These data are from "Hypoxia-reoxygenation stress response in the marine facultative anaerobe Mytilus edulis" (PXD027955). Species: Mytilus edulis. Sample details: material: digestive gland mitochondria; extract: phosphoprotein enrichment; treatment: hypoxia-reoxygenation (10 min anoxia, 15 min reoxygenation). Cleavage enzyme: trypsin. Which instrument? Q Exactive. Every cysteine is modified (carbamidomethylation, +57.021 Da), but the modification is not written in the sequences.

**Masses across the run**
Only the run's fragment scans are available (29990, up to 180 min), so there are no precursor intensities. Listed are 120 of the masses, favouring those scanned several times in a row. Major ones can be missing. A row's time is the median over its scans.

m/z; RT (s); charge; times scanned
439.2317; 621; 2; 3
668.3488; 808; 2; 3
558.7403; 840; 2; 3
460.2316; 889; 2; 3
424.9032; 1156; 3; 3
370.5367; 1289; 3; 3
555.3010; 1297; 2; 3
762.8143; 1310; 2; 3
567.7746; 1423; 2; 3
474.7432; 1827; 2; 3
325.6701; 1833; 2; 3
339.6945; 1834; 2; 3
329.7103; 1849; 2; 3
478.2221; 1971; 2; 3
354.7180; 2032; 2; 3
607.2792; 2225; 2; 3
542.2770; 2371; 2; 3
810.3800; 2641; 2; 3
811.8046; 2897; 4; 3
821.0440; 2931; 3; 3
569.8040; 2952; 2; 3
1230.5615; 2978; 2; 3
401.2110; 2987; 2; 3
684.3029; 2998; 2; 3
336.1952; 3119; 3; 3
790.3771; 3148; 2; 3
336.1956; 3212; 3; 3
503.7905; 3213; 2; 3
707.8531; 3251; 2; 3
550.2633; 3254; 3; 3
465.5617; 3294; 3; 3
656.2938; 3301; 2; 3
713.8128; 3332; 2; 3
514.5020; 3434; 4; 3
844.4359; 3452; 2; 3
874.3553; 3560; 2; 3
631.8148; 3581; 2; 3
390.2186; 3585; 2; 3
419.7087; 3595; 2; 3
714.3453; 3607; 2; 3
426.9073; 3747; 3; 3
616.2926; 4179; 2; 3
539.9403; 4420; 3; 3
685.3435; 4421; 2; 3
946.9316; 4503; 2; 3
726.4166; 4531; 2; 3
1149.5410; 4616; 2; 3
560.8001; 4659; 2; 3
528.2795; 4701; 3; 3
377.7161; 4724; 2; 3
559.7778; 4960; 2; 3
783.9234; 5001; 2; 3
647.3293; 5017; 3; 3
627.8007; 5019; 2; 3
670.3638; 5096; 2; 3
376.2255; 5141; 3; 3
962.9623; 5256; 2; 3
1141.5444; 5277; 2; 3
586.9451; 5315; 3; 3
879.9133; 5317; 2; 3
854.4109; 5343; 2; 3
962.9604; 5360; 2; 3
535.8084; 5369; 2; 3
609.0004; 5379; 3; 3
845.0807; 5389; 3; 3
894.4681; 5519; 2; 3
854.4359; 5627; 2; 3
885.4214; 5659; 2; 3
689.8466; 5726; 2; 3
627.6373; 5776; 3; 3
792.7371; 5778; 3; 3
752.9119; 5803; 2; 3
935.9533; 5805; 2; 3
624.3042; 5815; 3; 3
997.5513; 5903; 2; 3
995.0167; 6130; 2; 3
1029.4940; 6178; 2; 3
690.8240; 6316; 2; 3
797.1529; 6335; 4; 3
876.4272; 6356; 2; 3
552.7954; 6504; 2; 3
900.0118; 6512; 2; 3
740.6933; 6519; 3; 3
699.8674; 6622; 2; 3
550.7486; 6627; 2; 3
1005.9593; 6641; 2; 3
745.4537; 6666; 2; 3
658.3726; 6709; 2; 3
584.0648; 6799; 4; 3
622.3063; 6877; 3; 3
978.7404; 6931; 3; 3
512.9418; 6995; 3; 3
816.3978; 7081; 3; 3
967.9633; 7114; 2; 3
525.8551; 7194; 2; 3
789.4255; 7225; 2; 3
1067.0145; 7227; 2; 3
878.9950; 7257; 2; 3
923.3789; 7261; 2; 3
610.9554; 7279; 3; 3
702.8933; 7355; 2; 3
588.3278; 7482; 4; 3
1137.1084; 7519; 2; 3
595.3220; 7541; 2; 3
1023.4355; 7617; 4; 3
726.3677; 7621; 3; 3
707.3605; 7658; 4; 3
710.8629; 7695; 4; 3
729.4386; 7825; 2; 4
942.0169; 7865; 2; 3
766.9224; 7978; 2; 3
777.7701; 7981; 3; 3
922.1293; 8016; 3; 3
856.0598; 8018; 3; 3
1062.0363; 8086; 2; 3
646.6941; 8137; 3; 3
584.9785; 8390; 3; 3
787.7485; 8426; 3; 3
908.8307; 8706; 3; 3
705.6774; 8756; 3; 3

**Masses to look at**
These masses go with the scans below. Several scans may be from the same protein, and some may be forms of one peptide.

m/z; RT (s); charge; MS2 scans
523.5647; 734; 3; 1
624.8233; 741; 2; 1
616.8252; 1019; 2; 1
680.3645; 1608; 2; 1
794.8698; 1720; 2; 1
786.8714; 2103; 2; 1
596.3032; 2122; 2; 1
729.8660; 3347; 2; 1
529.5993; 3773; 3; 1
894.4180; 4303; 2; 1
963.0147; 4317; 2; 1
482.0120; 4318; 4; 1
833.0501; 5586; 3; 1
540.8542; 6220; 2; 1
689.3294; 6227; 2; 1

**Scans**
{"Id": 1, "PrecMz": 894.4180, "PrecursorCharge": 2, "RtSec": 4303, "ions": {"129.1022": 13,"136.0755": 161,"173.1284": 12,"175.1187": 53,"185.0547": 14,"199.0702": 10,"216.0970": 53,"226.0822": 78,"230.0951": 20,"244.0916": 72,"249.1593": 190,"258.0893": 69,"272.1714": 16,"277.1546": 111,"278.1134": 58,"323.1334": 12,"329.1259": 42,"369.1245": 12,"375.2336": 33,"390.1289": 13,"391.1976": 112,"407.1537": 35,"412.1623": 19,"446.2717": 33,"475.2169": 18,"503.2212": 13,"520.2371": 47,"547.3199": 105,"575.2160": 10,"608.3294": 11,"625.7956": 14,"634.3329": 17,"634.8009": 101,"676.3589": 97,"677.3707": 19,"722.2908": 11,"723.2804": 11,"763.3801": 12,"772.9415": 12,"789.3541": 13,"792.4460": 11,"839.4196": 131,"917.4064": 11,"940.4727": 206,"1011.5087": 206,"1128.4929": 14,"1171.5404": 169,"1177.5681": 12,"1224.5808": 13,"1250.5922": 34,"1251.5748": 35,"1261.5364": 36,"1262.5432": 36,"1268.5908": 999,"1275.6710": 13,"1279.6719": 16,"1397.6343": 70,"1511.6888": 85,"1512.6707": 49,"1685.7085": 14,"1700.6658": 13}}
Peak identities: y1 +R (175.1187) | y3 +SL (375.2336) | y4 +A (446.2717) | y5 +T (547.3199) | y6 +E (676.3589) | y7 +Y (839.4196) | y8 +T (940.4727) | y9 +A (1011.5087) | y10 +C (1171.5404) | y11 +P (1268.5908) | y11(2+) (634.8009) | y12 +E (1397.6343) | y13 +N (1511.6888) | b2 +LY (277.1546) | b3 +N (391.1976) | b4 +E (520.2371) | y11-H2O (1250.5922) | y11-NH3 (1251.5748) | y11-H2O(2+) (625.7956) | a2 (249.1593) | NE-CO internal (216.0970) | NE-H2O internal (226.0822) | PC-CO internal (230.0951) | NE internal (244.0916) | PC internal (258.0893) | YN internal (278.1134) | PCA internal (329.1259) | YNE internal (407.1537) | immonium Y (136.0755)
Putative peptide: LYNEPCATYETASLR
Confidence in the match: firm
From: Carnitine O-acetyltransferase (MEDL_67264, A0A8S3VE65)

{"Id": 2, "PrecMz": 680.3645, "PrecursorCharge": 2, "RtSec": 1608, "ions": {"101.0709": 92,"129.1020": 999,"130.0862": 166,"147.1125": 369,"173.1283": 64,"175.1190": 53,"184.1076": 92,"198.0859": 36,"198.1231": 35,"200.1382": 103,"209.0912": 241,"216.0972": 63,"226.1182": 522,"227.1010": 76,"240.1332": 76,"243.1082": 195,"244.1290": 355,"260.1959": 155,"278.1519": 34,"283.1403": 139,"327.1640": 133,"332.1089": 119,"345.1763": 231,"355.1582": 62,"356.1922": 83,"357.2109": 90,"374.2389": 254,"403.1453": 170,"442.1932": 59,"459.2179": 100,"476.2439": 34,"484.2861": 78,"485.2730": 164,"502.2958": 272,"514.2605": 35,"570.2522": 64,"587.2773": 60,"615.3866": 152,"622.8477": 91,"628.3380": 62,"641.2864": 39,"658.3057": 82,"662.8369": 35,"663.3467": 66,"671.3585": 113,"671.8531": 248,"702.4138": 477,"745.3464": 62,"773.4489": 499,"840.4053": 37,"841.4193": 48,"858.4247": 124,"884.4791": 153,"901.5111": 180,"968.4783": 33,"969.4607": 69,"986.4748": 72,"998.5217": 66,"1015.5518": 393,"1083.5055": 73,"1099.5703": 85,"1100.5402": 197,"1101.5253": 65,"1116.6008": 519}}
Peak identities: y1 +K (147.1125) | y2 +I (260.1959) | y3 +N (374.2389) | y4 +Q (502.2958) | y5 +I (615.3866) | y6 +S (702.4138) | y7 +A (773.4489) | y8 +Q (901.5111) | y9 +N (1015.5518) | y10 +T (1116.6008) | y11(2+) +K (622.8477) | b2 +DK (244.1290) | b3 +T (345.1763) | b4 +N (459.2179) | b5 +Q (587.2773) | b6 +A (658.3057) | b7 +S (745.3464) | b8 +I (858.4247) | b10 +QN (1100.5402) | y1-H2O (129.1020) | y1-NH3 (130.0862) | y3-NH3 (357.2109) | y4-H2O (484.2861) | y4-NH3 (485.2730) | y8-NH3 (884.4791) | y9-NH3 (998.5217) | y10-NH3 (1099.5703) | b2-H2O (226.1182) | b2-NH3 (227.1010) | b3-H2O (327.1640) | b4-NH3 (442.1932) | b5-NH3 (570.2522) | b6-NH3 (641.2864) | b9-H2O (968.4783) | b9-NH3 (969.4607) | b10-NH3 (1083.5055) | precursor-H2O(2+) (671.3585) | precursor-NH3(2+) (671.8531) | TN-H2O internal (198.0859) | TN internal (216.0972) | NQ internal (243.1082) | IQN internal (356.1922) | immonium Q (101.0709)
Putative peptide: DKTNQASIQNIK
Confidence in the match: firm
From: Carnitine O-acetyltransferase (MEDL_67264, A0A8S3VE65)

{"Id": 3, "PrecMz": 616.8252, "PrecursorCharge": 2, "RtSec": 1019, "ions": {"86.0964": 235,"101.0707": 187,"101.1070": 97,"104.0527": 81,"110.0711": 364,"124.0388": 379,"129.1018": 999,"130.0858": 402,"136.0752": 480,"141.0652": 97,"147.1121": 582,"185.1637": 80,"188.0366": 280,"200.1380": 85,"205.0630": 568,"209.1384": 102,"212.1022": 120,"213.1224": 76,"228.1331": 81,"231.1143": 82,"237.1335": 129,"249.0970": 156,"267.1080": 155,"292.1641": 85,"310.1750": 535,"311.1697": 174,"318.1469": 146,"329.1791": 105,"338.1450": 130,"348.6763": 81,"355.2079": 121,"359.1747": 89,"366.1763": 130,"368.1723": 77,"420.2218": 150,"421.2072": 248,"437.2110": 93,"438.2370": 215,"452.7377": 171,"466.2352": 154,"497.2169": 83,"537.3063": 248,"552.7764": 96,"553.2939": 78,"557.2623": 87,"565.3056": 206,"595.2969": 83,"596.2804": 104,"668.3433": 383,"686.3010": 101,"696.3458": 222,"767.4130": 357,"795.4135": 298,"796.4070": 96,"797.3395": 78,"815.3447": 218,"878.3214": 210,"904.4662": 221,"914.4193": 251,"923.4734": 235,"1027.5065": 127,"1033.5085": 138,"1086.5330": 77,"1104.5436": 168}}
Peak identities: y1 +K (147.1121) | y2 +Y (310.1750) | y3 +Q (438.2370) | y4 +V (537.3063) | y5 +M (668.3433) | y6 +V (767.4130) | y7 +H (904.4662) | y7(2+) (452.7377) | y8 +E (1033.5085) | y9 +A (1104.5436) | y9(2+) (552.7764) | b2 +KA (200.1380) | b3 +E (329.1791) | b4 +H (466.2352) | b5 +V (565.3056) | b6 +M (696.3458) | b6(2+) (348.6763) | b7 +V (795.4135) | b8 +Q (923.4734) | b9 +Y (1086.5330) | y1-H2O (129.1018) | y1-NH3 (130.0858) | y2-H2O (292.1641) | y3-H2O (420.2218) | y3-NH3 (421.2072) | b3-H2O (311.1697) | a1 (101.1070) | HV-CO internal (209.1384) | VQ internal (228.1331) | VM internal (231.1143) | HV internal (237.1335) | EH-H2O internal (249.0970) | EH internal (267.1080) | AEH internal (338.1450) | MVQ internal (359.1747) | EHV internal (366.1763) | HVM internal (368.1723) | AEHV internal (437.2110) | EHVM internal (497.2169) | immonium Q (101.0707) | immonium M (104.0527) | immonium H (110.0711) | immonium Y (136.0752)
Putative peptide: KAEHVMVQYK
Confidence in the match: firm
From: UspA domain-containing protein (MEDL_40570, A0A8S3TEA9)
Another precursor seems to contribute: GM[Oxidation]IVEESDHAK, 2+, precursor 616.28. Ions: b2 (205.0630) | b3 (318.1469) | y3 (355.2079) | y5 (557.2623) | y7 (815.3447) | y8 (914.4193) | y9 (1027.5065)

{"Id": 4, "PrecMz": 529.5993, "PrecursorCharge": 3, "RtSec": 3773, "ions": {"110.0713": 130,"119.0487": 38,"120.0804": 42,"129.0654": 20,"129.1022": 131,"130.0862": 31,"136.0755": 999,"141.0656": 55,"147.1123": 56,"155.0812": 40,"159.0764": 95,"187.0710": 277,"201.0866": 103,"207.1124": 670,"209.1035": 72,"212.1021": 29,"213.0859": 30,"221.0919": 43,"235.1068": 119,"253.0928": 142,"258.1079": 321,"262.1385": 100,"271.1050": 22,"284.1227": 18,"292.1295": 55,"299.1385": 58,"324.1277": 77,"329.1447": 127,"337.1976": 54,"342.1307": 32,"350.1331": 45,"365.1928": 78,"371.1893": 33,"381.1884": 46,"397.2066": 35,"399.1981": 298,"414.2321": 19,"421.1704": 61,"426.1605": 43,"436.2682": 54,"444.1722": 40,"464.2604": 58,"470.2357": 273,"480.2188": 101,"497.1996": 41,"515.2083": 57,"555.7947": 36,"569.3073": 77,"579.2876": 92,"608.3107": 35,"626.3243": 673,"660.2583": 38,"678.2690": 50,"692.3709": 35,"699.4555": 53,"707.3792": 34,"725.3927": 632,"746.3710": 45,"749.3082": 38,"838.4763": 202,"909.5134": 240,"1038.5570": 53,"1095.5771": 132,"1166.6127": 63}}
Peak identities: y1 +K (147.1123) | y2 +D (262.1385) | y3 +H (399.1981) | y4 +A (470.2357) | y5 +V (569.3073) | y6 +G (626.3243) | y7 +V (725.3927) | y8 +I (838.4763) | y9 +A (909.5134) | y10 +E (1038.5570) | y11 +G (1095.5771) | y12 +A (1166.6127) | b2 +AY (235.1068) | b3 +G (292.1295) | b4 +E (421.1704) | b7 +AGE (678.2690) | b8 +A (749.3082) | y1-H2O (129.1022) | y1-NH3 (130.0862) | y3-H2O (381.1884) | y6-H2O (608.3107) | y7-H2O (707.3792) | b7-H2O (660.2583) | a2 (207.1124) | AG internal (129.0654) | GE-CO internal (159.0764) | GE internal (187.0710) | EA internal (201.0866) | AH internal (209.1035) | YG internal (221.0919) | HD internal (253.0928) | GEA internal (258.1079) | AHD internal (324.1277) | AGEA internal (329.1447) | YGE internal (350.1331) | GVAH internal (365.1928) | GEAI internal (371.1893) | immonium H (110.0713) | immonium Y (136.0755)
Putative peptide: AYGEAGEAIVGVAHDK
Confidence in the match: firm
From: UspA domain-containing protein (MEDL_40570, A0A8S3TEA9)

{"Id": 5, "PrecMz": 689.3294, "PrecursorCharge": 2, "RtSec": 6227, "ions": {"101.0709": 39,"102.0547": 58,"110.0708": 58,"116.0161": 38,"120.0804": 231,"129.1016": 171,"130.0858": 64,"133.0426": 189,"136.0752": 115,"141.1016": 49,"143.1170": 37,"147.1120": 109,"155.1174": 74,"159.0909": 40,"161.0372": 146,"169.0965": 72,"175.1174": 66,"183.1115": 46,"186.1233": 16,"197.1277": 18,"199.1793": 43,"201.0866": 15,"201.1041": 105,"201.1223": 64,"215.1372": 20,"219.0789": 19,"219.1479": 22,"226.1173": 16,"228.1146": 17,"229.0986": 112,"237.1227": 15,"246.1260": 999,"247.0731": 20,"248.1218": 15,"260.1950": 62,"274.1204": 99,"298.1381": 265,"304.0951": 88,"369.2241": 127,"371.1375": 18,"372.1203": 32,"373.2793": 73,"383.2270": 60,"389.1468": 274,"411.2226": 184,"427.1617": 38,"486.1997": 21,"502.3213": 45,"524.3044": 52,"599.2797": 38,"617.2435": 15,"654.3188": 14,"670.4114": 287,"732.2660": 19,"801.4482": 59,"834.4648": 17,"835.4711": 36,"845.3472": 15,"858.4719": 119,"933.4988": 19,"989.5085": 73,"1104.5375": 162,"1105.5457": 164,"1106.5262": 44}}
Peak identities: y1 +K (147.1120) | y2 +L (260.1950) | y3 +I (373.2793) | y4 +E (502.3213) | y6 +PA (670.4114) | y7 +M (801.4482) | y8 +G (858.4719) | y9 +M (989.5085) | y10 +D (1104.5375) | b2 +CI (274.1204) | b3 +D (389.1468) | y1-H2O (129.1016) | y1-NH3 (130.0858) | b3-H2O (371.1375) | a1 (133.0426) | a2 (246.1260) | PA-CO internal (141.1016) | PA internal (169.0965) | AE internal (201.0866) | MP-CO internal (201.1041) | DM-CO internal (219.0789) | MP internal (229.0986) | DM internal (247.0731) | PAE internal (298.1381) | DMG internal (304.0951) | PAEI internal (411.2226) | PAEIL internal (524.3044) | immonium E (102.0547) | y10 iso1 (1105.5457)
Putative peptide: CIDMGMPAEILK
Confidence in the match: firm
From: UspA domain-containing protein (MEDL_40570, A0A8S3TEA9)

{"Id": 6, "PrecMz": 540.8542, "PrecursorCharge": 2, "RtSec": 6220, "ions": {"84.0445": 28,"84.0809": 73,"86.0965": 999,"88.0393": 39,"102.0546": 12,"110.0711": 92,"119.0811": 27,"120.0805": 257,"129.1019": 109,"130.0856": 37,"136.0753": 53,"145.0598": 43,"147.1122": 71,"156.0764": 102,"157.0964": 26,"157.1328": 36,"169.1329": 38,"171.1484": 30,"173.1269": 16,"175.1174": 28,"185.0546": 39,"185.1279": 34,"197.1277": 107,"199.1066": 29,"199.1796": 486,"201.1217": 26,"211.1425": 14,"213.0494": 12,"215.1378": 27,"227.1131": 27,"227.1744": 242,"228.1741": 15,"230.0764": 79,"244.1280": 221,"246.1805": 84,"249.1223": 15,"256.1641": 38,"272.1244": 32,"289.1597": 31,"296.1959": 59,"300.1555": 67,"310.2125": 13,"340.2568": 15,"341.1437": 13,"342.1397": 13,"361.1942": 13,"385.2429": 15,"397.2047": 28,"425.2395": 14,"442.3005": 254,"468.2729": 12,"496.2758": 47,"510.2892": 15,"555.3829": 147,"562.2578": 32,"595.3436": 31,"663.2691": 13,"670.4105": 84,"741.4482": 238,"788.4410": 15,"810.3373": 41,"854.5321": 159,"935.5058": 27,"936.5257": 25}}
Peak identities: y1 +K (147.1122) | y2 +V (246.1805) | y4 +PV (442.3005) | y5 +L (555.3829) | y6 +D (670.4105) | y7 +A (741.4482) | y8 +I (854.5321) | b2 +LL (227.1744) | b3 +I (340.2568) | y1-H2O (129.1019) | y1-NH3 (130.0856) | a2 (199.1796) | IA-CO internal (157.1328) | PV-CO internal (169.1329) | IA internal (185.1279) | PV internal (197.1277) | LP internal (211.1425) | PVV internal (296.1959) | IAD internal (300.1555) | LPV internal (310.2125) | ADLP internal (397.2047) | DLPV internal (425.2395) | immonium K-NH3 (84.0809) | immonium L/I (86.0965) | immonium D (88.0393)
Putative peptide: LLIADLPVVK
Confidence in the match: firm
From: VNN (MEDL_8508, A0A8S3QDD9)

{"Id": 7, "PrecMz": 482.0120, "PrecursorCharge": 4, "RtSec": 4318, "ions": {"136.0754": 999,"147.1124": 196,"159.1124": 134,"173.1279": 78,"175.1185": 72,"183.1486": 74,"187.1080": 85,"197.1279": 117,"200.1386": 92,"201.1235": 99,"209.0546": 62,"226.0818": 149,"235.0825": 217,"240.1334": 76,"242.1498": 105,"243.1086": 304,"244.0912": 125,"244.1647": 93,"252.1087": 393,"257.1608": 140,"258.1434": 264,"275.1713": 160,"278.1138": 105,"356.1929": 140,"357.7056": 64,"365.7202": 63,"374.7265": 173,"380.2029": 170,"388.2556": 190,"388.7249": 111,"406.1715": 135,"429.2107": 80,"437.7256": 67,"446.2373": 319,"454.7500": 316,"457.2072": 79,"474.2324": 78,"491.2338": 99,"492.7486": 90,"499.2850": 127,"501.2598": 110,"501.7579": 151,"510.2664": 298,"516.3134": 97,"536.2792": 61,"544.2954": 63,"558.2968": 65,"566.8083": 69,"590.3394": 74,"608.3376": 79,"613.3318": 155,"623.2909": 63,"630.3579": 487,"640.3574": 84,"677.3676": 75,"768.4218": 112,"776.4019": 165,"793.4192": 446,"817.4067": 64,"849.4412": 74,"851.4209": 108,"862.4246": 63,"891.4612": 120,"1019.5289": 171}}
Peak identities: y1 +K (147.1124) | y2 +Q (275.1713) | y3 +L (388.2556) | y4 +Q (516.3134) | y5 +N (630.3579) | y6 +Y (793.4192) | b2 +NH (252.1087) | b3 +K (380.2029) | b5 +PL (590.3394) | b6 +S (677.3676) | b7(2+) +V (388.7249) | b8 +D (891.4612) | b8(2+) (446.2373) | b9 +Q (1019.5289) | b9(2+) (510.2664) | b10(2+) +I (566.8083) | y2-H2O (257.1608) | y2-NH3 (258.1434) | y4-NH3 (499.2850) | y5-NH3 (613.3318) | b2-NH3 (235.0825) | b8-NH3(2+) (437.7256) | b9-H2O(2+) (501.2598) | b9-NH3(2+) (501.7579) | b10-NH3(2+) (558.2968) | SV-CO internal (159.1124) | LS-CO internal (173.1279) | SV internal (187.1080) | LS internal (201.1235) | QI internal (242.1498) | NQ internal (243.1086) | DQ internal (244.0912) | YN internal (278.1138) | NQL internal (356.1929) | YNQ internal (406.1715) | immonium Y (136.0754)
Putative peptide: NHKPLSVDQIYNQLQK
Confidence in the match: firm
From: Carnitine O-acetyltransferase (MEDL_67264, A0A8S3VE65)

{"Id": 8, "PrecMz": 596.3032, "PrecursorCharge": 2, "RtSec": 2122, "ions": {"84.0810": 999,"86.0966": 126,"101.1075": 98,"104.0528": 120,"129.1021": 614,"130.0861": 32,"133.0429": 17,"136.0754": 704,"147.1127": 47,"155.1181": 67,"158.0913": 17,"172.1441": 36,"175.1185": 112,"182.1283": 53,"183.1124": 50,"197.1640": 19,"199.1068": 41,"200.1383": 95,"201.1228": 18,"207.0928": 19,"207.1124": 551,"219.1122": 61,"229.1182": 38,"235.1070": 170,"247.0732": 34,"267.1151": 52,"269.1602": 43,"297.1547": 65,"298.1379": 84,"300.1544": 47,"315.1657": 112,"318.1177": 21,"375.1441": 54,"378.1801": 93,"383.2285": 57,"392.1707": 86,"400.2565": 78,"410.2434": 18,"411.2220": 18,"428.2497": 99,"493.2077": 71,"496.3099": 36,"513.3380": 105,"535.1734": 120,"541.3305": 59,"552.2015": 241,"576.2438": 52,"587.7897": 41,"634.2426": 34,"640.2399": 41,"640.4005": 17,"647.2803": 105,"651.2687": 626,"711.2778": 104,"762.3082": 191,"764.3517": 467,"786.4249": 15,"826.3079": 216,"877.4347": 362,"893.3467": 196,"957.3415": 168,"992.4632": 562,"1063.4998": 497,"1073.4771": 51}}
Peak identities: y1 +R (175.1185) | y3 +GC (392.1707) | y4 +C (552.2015) | y5 +V (651.2687) | y6 +I (764.3517) | y7 +L (877.4347) | y8 +D (992.4632) | y9 +A (1063.4998) | b2 +KA (200.1383) | b3 +D (315.1657) | b4 +L (428.2497) | b5 +I (541.3305) | b6 +V (640.4005) | y1-NH3 (158.0913) | y3-NH3 (375.1441) | y4-NH3 (535.1734) | y5-NH3 (634.2426) | b2-H2O (182.1283) | b2-NH3 (183.1124) | b3-H2O (297.1547) | b3-NH3 (298.1379) | b4-H2O (410.2434) | b4-NH3 (411.2220) | a1 (101.1075) | a2 (172.1441) | a4 (400.2565) | a5 (513.3380) | precursor-NH3(2+) (587.7897) | DL-CO internal (201.1228) | DL internal (229.1182) | ADL internal (300.1544) | immonium K-NH3 (84.0810) | immonium L/I (86.0966) | immonium C(cam) (133.0429)
Putative peptide: KADLIVCGCR
Confidence in the match: firm
From: UspA domain-containing protein (MEDL_40570, A0A8S3TEA9)
Another precursor seems to contribute: AYMDAM[Oxidation]DCAK, 2+, precursor 596.23. Ions: y1 (147.1127) | b2 (235.1070) | y3 (378.1801) | y4 (493.2077) | y5 (640.2399) | y6 (711.2778) | y7 (826.3079) | y8 (957.3415)

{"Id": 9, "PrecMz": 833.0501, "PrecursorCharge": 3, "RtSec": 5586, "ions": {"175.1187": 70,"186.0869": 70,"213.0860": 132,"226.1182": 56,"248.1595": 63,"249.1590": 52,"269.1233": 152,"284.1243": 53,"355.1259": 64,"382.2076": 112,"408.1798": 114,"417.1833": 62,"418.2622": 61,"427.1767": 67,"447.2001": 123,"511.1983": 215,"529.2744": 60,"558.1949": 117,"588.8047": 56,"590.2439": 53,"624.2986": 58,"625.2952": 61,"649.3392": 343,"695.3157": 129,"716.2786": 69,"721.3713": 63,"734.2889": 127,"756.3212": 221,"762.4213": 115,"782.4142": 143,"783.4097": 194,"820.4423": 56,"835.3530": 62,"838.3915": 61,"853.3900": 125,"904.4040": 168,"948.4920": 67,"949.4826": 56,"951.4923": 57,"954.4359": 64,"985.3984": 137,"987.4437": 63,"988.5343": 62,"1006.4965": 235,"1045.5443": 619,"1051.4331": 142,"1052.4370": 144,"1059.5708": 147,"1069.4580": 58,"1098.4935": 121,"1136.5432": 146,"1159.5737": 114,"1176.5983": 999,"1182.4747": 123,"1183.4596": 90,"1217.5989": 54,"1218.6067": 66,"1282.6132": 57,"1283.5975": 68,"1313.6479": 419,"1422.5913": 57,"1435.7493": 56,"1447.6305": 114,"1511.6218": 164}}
Peak identities: y1 +R (175.1187) | y5 (649.3392) | y6 +I (762.4213) | y8 +DA (948.4920) | y9 +P (1045.5443) | y10 +N (1159.5737) | y12 +PG (1313.6479) | b4 (427.1767) | b5 +Y (590.2439) | b7 +GS (734.2889) | b8(2+) +V (417.1833) | b9 +A (904.4040) | b10 +M[Oxidation] (1051.4331) | b11 +M (1182.4747) | b7-H2O (716.2786) | b8-H2O(2+) (408.1798) | PGN internal (269.1233) | PDA internal (284.1243) | b10 iso1 (1052.4370)
Putative peptide: HSMAYGSVAM[Oxidation]MPGNPDAIAQQFR via the M+2 peak
Confidence in the match: firm
From: UspA domain-containing protein (MEDL_40570, A0A8S3TEA9)

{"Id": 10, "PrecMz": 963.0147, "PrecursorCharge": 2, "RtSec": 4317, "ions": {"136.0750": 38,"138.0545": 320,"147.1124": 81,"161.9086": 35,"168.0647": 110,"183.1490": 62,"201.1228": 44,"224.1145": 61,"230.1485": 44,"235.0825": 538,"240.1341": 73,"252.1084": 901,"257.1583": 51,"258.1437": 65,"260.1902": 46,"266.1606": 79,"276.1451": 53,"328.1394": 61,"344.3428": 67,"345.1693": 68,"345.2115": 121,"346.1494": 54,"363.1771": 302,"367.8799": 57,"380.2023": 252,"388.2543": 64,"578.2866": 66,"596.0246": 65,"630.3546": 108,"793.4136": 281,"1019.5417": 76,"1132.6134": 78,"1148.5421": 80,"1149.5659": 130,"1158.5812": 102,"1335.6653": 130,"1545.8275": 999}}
Same neutral mass as scan 7, at another charge and at about the same time. Shared peaks include scan 7's b2, b3, y1, y3, y5 and y6.
Peak identities: y1 +K (147.1124) | y3 +LQ (388.2543) | y5 +NQ (630.3546) | y6 +Y (793.4136) | y11 (1335.6653) | y13 +PL (1545.8275) | b2 +NH (252.1084) | b3 +K (380.2023) | b10 (1132.6134) | y2-H2O (257.1583) | y2-NH3 (258.1437) | b2-NH3 (235.0825) | b3-NH3 (363.1771) | a2 (224.1145) | LS internal (201.1228) | HK internal (266.1606) | immonium Y (136.0750)
Putative peptide: NHKPLSVDQIYNQLQK
Confidence in the match: firm
From: Carnitine O-acetyltransferase (MEDL_67264, A0A8S3VE65)

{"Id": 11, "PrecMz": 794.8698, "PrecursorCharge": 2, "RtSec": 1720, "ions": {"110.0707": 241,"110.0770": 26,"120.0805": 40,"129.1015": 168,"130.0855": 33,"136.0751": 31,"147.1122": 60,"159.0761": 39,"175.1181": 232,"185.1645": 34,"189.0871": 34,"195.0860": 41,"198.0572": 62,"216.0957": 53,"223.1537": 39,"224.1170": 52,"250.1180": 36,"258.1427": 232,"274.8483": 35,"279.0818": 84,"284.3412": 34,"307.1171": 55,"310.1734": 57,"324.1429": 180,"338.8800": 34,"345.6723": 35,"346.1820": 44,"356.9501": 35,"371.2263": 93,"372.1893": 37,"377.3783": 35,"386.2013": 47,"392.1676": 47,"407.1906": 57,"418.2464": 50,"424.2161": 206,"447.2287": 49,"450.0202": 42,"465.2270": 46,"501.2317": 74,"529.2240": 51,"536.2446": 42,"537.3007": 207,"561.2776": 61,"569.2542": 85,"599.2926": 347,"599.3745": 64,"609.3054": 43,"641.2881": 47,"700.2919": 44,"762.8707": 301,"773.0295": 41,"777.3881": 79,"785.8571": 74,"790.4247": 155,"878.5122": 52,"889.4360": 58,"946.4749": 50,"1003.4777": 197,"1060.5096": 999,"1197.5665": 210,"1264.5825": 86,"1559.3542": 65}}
Peak identities: y1 +R (175.1181) | y3 +GN (346.1820) | y4 +T (447.2287) | y5 +N (561.2776) | y8 +SQL (889.4360) | y9 +G (946.4749) | y10 +G (1003.4777) | y11 +G (1060.5096) | y12 +H (1197.5665) | y12(2+) (599.2926) | b2 +M[Oxidation]M (279.0818) | b3 +L (392.1676) | b4 +H (529.2240) | b7 +GGG (700.2919) | y9-NH3(2+) (465.2270) | a4 (501.2317) | precursor-CH4SO(2+) (762.8707) | precursor-H2O(2+) (785.8571) | TG internal (159.0761) | HG internal (195.0860) | SQ internal (216.0957) | GSQL internal (386.2013) | immonium H (110.0707)
Putative peptide: M[Oxidation]MLHGGGSQLNTGNR
Confidence in the match: fair
Other contenders: MM[Oxidation]LHGGGSQLNTGNR (speculative)
The site of the modification is ambiguous.
From: Carnitine O-acetyltransferase (MEDL_67264, A0A8S3VE65)

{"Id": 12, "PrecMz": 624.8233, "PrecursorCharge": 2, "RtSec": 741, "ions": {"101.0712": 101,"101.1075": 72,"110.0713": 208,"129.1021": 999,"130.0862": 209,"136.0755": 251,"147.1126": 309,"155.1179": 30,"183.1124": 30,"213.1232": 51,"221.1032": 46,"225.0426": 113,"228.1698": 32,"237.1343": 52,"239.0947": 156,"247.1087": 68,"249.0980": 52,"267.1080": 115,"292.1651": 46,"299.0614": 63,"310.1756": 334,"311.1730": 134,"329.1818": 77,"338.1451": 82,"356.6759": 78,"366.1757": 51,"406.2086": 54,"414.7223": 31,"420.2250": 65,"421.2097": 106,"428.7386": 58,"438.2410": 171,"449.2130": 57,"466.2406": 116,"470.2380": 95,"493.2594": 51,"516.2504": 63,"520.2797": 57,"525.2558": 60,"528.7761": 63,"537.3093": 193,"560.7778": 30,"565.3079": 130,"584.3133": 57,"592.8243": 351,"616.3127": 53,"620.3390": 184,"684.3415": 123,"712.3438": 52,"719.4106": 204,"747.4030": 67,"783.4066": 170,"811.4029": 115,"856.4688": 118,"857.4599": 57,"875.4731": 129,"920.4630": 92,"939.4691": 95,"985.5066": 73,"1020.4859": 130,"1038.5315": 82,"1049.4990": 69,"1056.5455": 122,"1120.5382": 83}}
Compared with scan 3, this peptide measures about 16.00 Da heavier. Shared peaks include scan 3's b3, b4, b5, y1 and y2. Moved by the same mass, divided by the ion's charge: scan 3's b6 to 712.3438, b6(2+) to 356.6759, b8 to 939.4691, y5 to 684.3415, y6 to 783.4066.
Peak identities: y1 +K (147.1126) | y2 +Y (310.1756) | y5 +M[Oxidation]VQ (684.3415) | y6 +V (783.4066) | y7 +H (920.4630) | y8 +E (1049.4990) | y8(2+) (525.2558) | y9 +A (1120.5382) | y9(2+) (560.7778) | b3 +KAE (329.1818) | b4 +H (466.2406) | b5 +V (565.3079) | b6 +M[Oxidation] (712.3438) | b6(2+) (356.6759) | b7(2+) +V (406.2086) | b8 +Q (939.4691) | b8(2+) (470.2380) | y1-H2O (129.1021) | y1-NH3 (130.0862) | y2-H2O (292.1651) | y3-H2O (420.2250) | y3-NH3 (421.2097) | y4-NH3 (520.2797) | y5-CH4SO (620.3390) | y6-CH4SO (719.4106) | y7-CH4SO (856.4688) | y8-CH4SO (985.5066) | y8-CH4SO(2+) (493.2594) | y8-H2O(2+) (516.2504) | y9-CH4SO (1056.5455) | y9-CH4SO(2+) (528.7761) | b2-NH3 (183.1124) | b3-H2O (311.1730) | b4-NH3 (449.2130) | b8-CH4SO (875.4731) | b9-CH4SO (1038.5315) | a1 (101.1075) | a5 (537.3093) | precursor-CH4SO(2+) (592.8243) | precursor-NH3(2+) (616.3127) | HV internal (237.1343) | VM[Oxidation] internal (247.1087) | EH-H2O internal (249.0980) | EH internal (267.1080) | AEH internal (338.1451) | EHV internal (366.1757) | immonium Q (101.0712) | immonium H (110.0713) | immonium Y (136.0755)
Putative peptide: KAEHVM[Oxidation]VQYK
Confidence in the match: firm
From: UspA domain-containing protein (MEDL_40570, A0A8S3TEA9)

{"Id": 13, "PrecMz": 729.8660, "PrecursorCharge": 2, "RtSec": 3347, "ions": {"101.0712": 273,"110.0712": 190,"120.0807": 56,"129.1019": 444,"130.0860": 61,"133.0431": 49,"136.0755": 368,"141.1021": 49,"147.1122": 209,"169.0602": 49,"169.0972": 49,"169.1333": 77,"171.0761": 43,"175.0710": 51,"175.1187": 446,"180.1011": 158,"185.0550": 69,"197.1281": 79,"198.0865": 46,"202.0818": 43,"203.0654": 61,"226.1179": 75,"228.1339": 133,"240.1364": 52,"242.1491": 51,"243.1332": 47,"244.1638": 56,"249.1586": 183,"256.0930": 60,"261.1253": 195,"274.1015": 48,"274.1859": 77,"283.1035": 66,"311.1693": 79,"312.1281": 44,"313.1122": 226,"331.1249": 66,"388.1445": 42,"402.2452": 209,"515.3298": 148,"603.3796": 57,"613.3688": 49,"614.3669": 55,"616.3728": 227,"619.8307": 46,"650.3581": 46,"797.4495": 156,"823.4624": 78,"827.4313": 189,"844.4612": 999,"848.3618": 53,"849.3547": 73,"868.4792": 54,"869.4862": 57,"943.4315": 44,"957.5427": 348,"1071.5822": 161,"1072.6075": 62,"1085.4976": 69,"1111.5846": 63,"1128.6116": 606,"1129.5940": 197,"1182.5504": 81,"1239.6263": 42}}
Peak identities: y1 +R (175.1187) | y2 +V (274.1859) | y3 +Q (402.2452) | y4 +I (515.3298) | y5 +T (616.3728) | y7 +NN (844.4612) | y8 +I (957.5427) | y9 +N (1071.5822) | y10 +G (1128.6116) | b2 +DS (203.0654) | b3 +Q (331.1249) | b4 +G (388.1445) | y7-NH3 (827.4313) | y10-NH3 (1111.5846) | y11-NH3 (1239.6263) | y11-H2O(2+) (619.8307) | b2-H2O (185.0550) | b3-H2O (313.1122) | a2 (175.0710) | NI internal (228.1339) | IQ internal (242.1491) | immonium Q (101.0712)
Putative peptide: DSQGNINNTIQVR
Confidence in the match: firm
From: 5'-AMP-activated protein kinase subunit beta-1 (MEDL_69227, A0A8S3VSW5)

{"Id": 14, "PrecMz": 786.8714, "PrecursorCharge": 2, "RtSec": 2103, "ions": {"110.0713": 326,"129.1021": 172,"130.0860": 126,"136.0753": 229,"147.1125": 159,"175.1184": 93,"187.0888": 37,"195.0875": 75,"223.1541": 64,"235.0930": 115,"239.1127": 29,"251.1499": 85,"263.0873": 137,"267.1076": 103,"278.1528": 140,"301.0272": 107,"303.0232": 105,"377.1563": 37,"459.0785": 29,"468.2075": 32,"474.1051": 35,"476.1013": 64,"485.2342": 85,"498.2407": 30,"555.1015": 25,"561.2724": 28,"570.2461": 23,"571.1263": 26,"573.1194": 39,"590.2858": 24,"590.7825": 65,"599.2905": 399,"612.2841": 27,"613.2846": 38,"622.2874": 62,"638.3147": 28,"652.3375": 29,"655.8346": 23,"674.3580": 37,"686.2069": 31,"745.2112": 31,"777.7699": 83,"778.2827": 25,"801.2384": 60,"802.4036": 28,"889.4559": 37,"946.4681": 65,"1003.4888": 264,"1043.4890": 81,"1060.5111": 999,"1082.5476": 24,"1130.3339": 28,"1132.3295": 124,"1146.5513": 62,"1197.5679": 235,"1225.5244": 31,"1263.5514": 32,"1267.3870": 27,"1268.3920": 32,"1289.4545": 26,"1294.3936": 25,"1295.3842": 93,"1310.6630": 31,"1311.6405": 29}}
Peak identities: y1 +R (175.1184) | y5 (561.2724) | y6 +L (674.3580) | y8 +SQ (889.4559) | y9 +G (946.4681) | y10 +G (1003.4888) | y11 +G (1060.5111) | y12 +H (1197.5679) | y12(2+) (599.2905) | y13 +L (1310.6630) | y13(2+) (655.8346) | b2 +MM (263.0873) | b5 +LHG (570.2461) | y11-NH3 (1043.4890) | y12-H2O(2+) (590.2858) | y12-NH3(2+) (590.7825) | b8-H2O(2+) (377.1563) | a2 (235.0930) | HG internal (195.0875) | LH-CO internal (223.1541) | LH internal (251.1499) | immonium H (110.0713)
Putative peptide: MMLHGGGSQLNTGNR
Confidence in the match: firm
From: Carnitine O-acetyltransferase (MEDL_67264, A0A8S3VE65)

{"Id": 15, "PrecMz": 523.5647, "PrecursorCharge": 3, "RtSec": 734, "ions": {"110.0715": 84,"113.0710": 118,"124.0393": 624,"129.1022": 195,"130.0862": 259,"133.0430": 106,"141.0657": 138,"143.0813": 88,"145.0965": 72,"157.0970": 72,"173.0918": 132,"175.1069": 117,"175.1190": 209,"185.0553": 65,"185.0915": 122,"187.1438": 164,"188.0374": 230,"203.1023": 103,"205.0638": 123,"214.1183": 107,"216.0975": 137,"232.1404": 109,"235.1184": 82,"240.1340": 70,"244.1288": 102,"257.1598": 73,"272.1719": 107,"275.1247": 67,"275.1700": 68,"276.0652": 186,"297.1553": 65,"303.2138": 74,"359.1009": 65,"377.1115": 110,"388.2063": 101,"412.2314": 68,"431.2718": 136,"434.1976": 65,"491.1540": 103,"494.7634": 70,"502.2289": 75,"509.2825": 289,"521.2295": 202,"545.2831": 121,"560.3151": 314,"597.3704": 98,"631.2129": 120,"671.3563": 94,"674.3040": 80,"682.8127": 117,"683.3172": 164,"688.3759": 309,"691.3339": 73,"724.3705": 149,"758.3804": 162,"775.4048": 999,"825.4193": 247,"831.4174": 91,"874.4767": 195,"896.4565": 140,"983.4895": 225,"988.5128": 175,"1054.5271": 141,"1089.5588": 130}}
Peak identities: y1 +R (175.1190) | y2 +K (303.2138) | y3 +Q (431.2718) | y4 +E (560.3151) | y5 +Q (688.3759) | y6 +S (775.4048) | y6(2+) (388.2063) | y7 +V (874.4767) | y8 +N (988.5128) | y8(2+) (494.7634) | y9 +T (1089.5588) | y9(2+) (545.2831) | y11(2+) +CD (682.8127) | b2 +GM[Oxidation] (205.0638) | y6-NH3 (758.3804) | y11-NH3(2+) (674.3040) | b2-CH4SO (141.0657) | b6-CH4SO (631.2129) | precursor-CH4SO(3+) (502.2289) | CDT-H2O internal (359.1009) | CDT internal (377.1115) | CDTN internal (491.1540) | immonium C(cam) (133.0430) | y11(2+) iso1 (683.3172)
Putative peptide: GM[Oxidation]CDTNVSQEQKR
Confidence in the match: firm
From: Carnitine O-acetyltransferase (MEDL_67264, A0A8S3VE65)

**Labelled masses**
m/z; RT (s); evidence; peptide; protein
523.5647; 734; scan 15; GM[Oxidation]CDTNVSQEQKR; Carnitine O-acetyltransferase (A0A8S3VE65)
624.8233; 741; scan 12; KAEHVM[Oxidation]VQYK; UspA domain-containing protein (A0A8S3TEA9)
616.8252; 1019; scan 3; KAEHVMVQYK; UspA domain-containing protein (A0A8S3TEA9)
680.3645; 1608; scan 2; DKTNQASIQNIK; Carnitine O-acetyltransferase (A0A8S3VE65)
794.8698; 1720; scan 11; M[Oxidation]MLHGGGSQLNTGNR (site uncertain); Carnitine O-acetyltransferase (A0A8S3VE65)
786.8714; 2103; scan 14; MMLHGGGSQLNTGNR; Carnitine O-acetyltransferase (A0A8S3VE65)
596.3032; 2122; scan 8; KADLIVCGCR; UspA domain-containing protein (A0A8S3TEA9)
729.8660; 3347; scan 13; DSQGNINNTIQVR; 5'-AMP-activated protein kinase subunit beta-1 (A0A8S3VSW5)
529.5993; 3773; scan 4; AYGEAGEAIVGVAHDK; UspA domain-containing protein (A0A8S3TEA9)
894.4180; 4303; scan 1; LYNEPCATYETASLR; Carnitine O-acetyltransferase (A0A8S3VE65)
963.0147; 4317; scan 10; NHKPLSVDQIYNQLQK; Carnitine O-acetyltransferase (A0A8S3VE65)
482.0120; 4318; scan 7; NHKPLSVDQIYNQLQK; Carnitine O-acetyltransferase (A0A8S3VE65)
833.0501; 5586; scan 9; HSMAYGSVAM[Oxidation]MPGNPDAIAQQFR via the M+2 peak; UspA domain-containing protein (A0A8S3TEA9)
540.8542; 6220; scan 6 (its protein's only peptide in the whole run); LLIADLPVVK; VNN (A0A8S3QDD9) (rests on one peptide)
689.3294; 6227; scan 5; CIDMGMPAEILK; UspA domain-containing protein (A0A8S3TEA9)

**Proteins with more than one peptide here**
- Scans 1, 2, 7, 10, 11, 14 and 15: 5 peptides of Carnitine O-acetyltransferase (MEDL_67264, A0A8S3VE65). These scans cover residues 169-184, 217-228, 254-268, 391-405 and 428-440 of its 573 residues.
- Scans 3, 4, 5, 8, 9 and 12: 5 peptides of UspA domain-containing protein (MEDL_40570, A0A8S3TEA9). These scans cover residues 50-72, 77-86 and 89-126 of its 157 residues.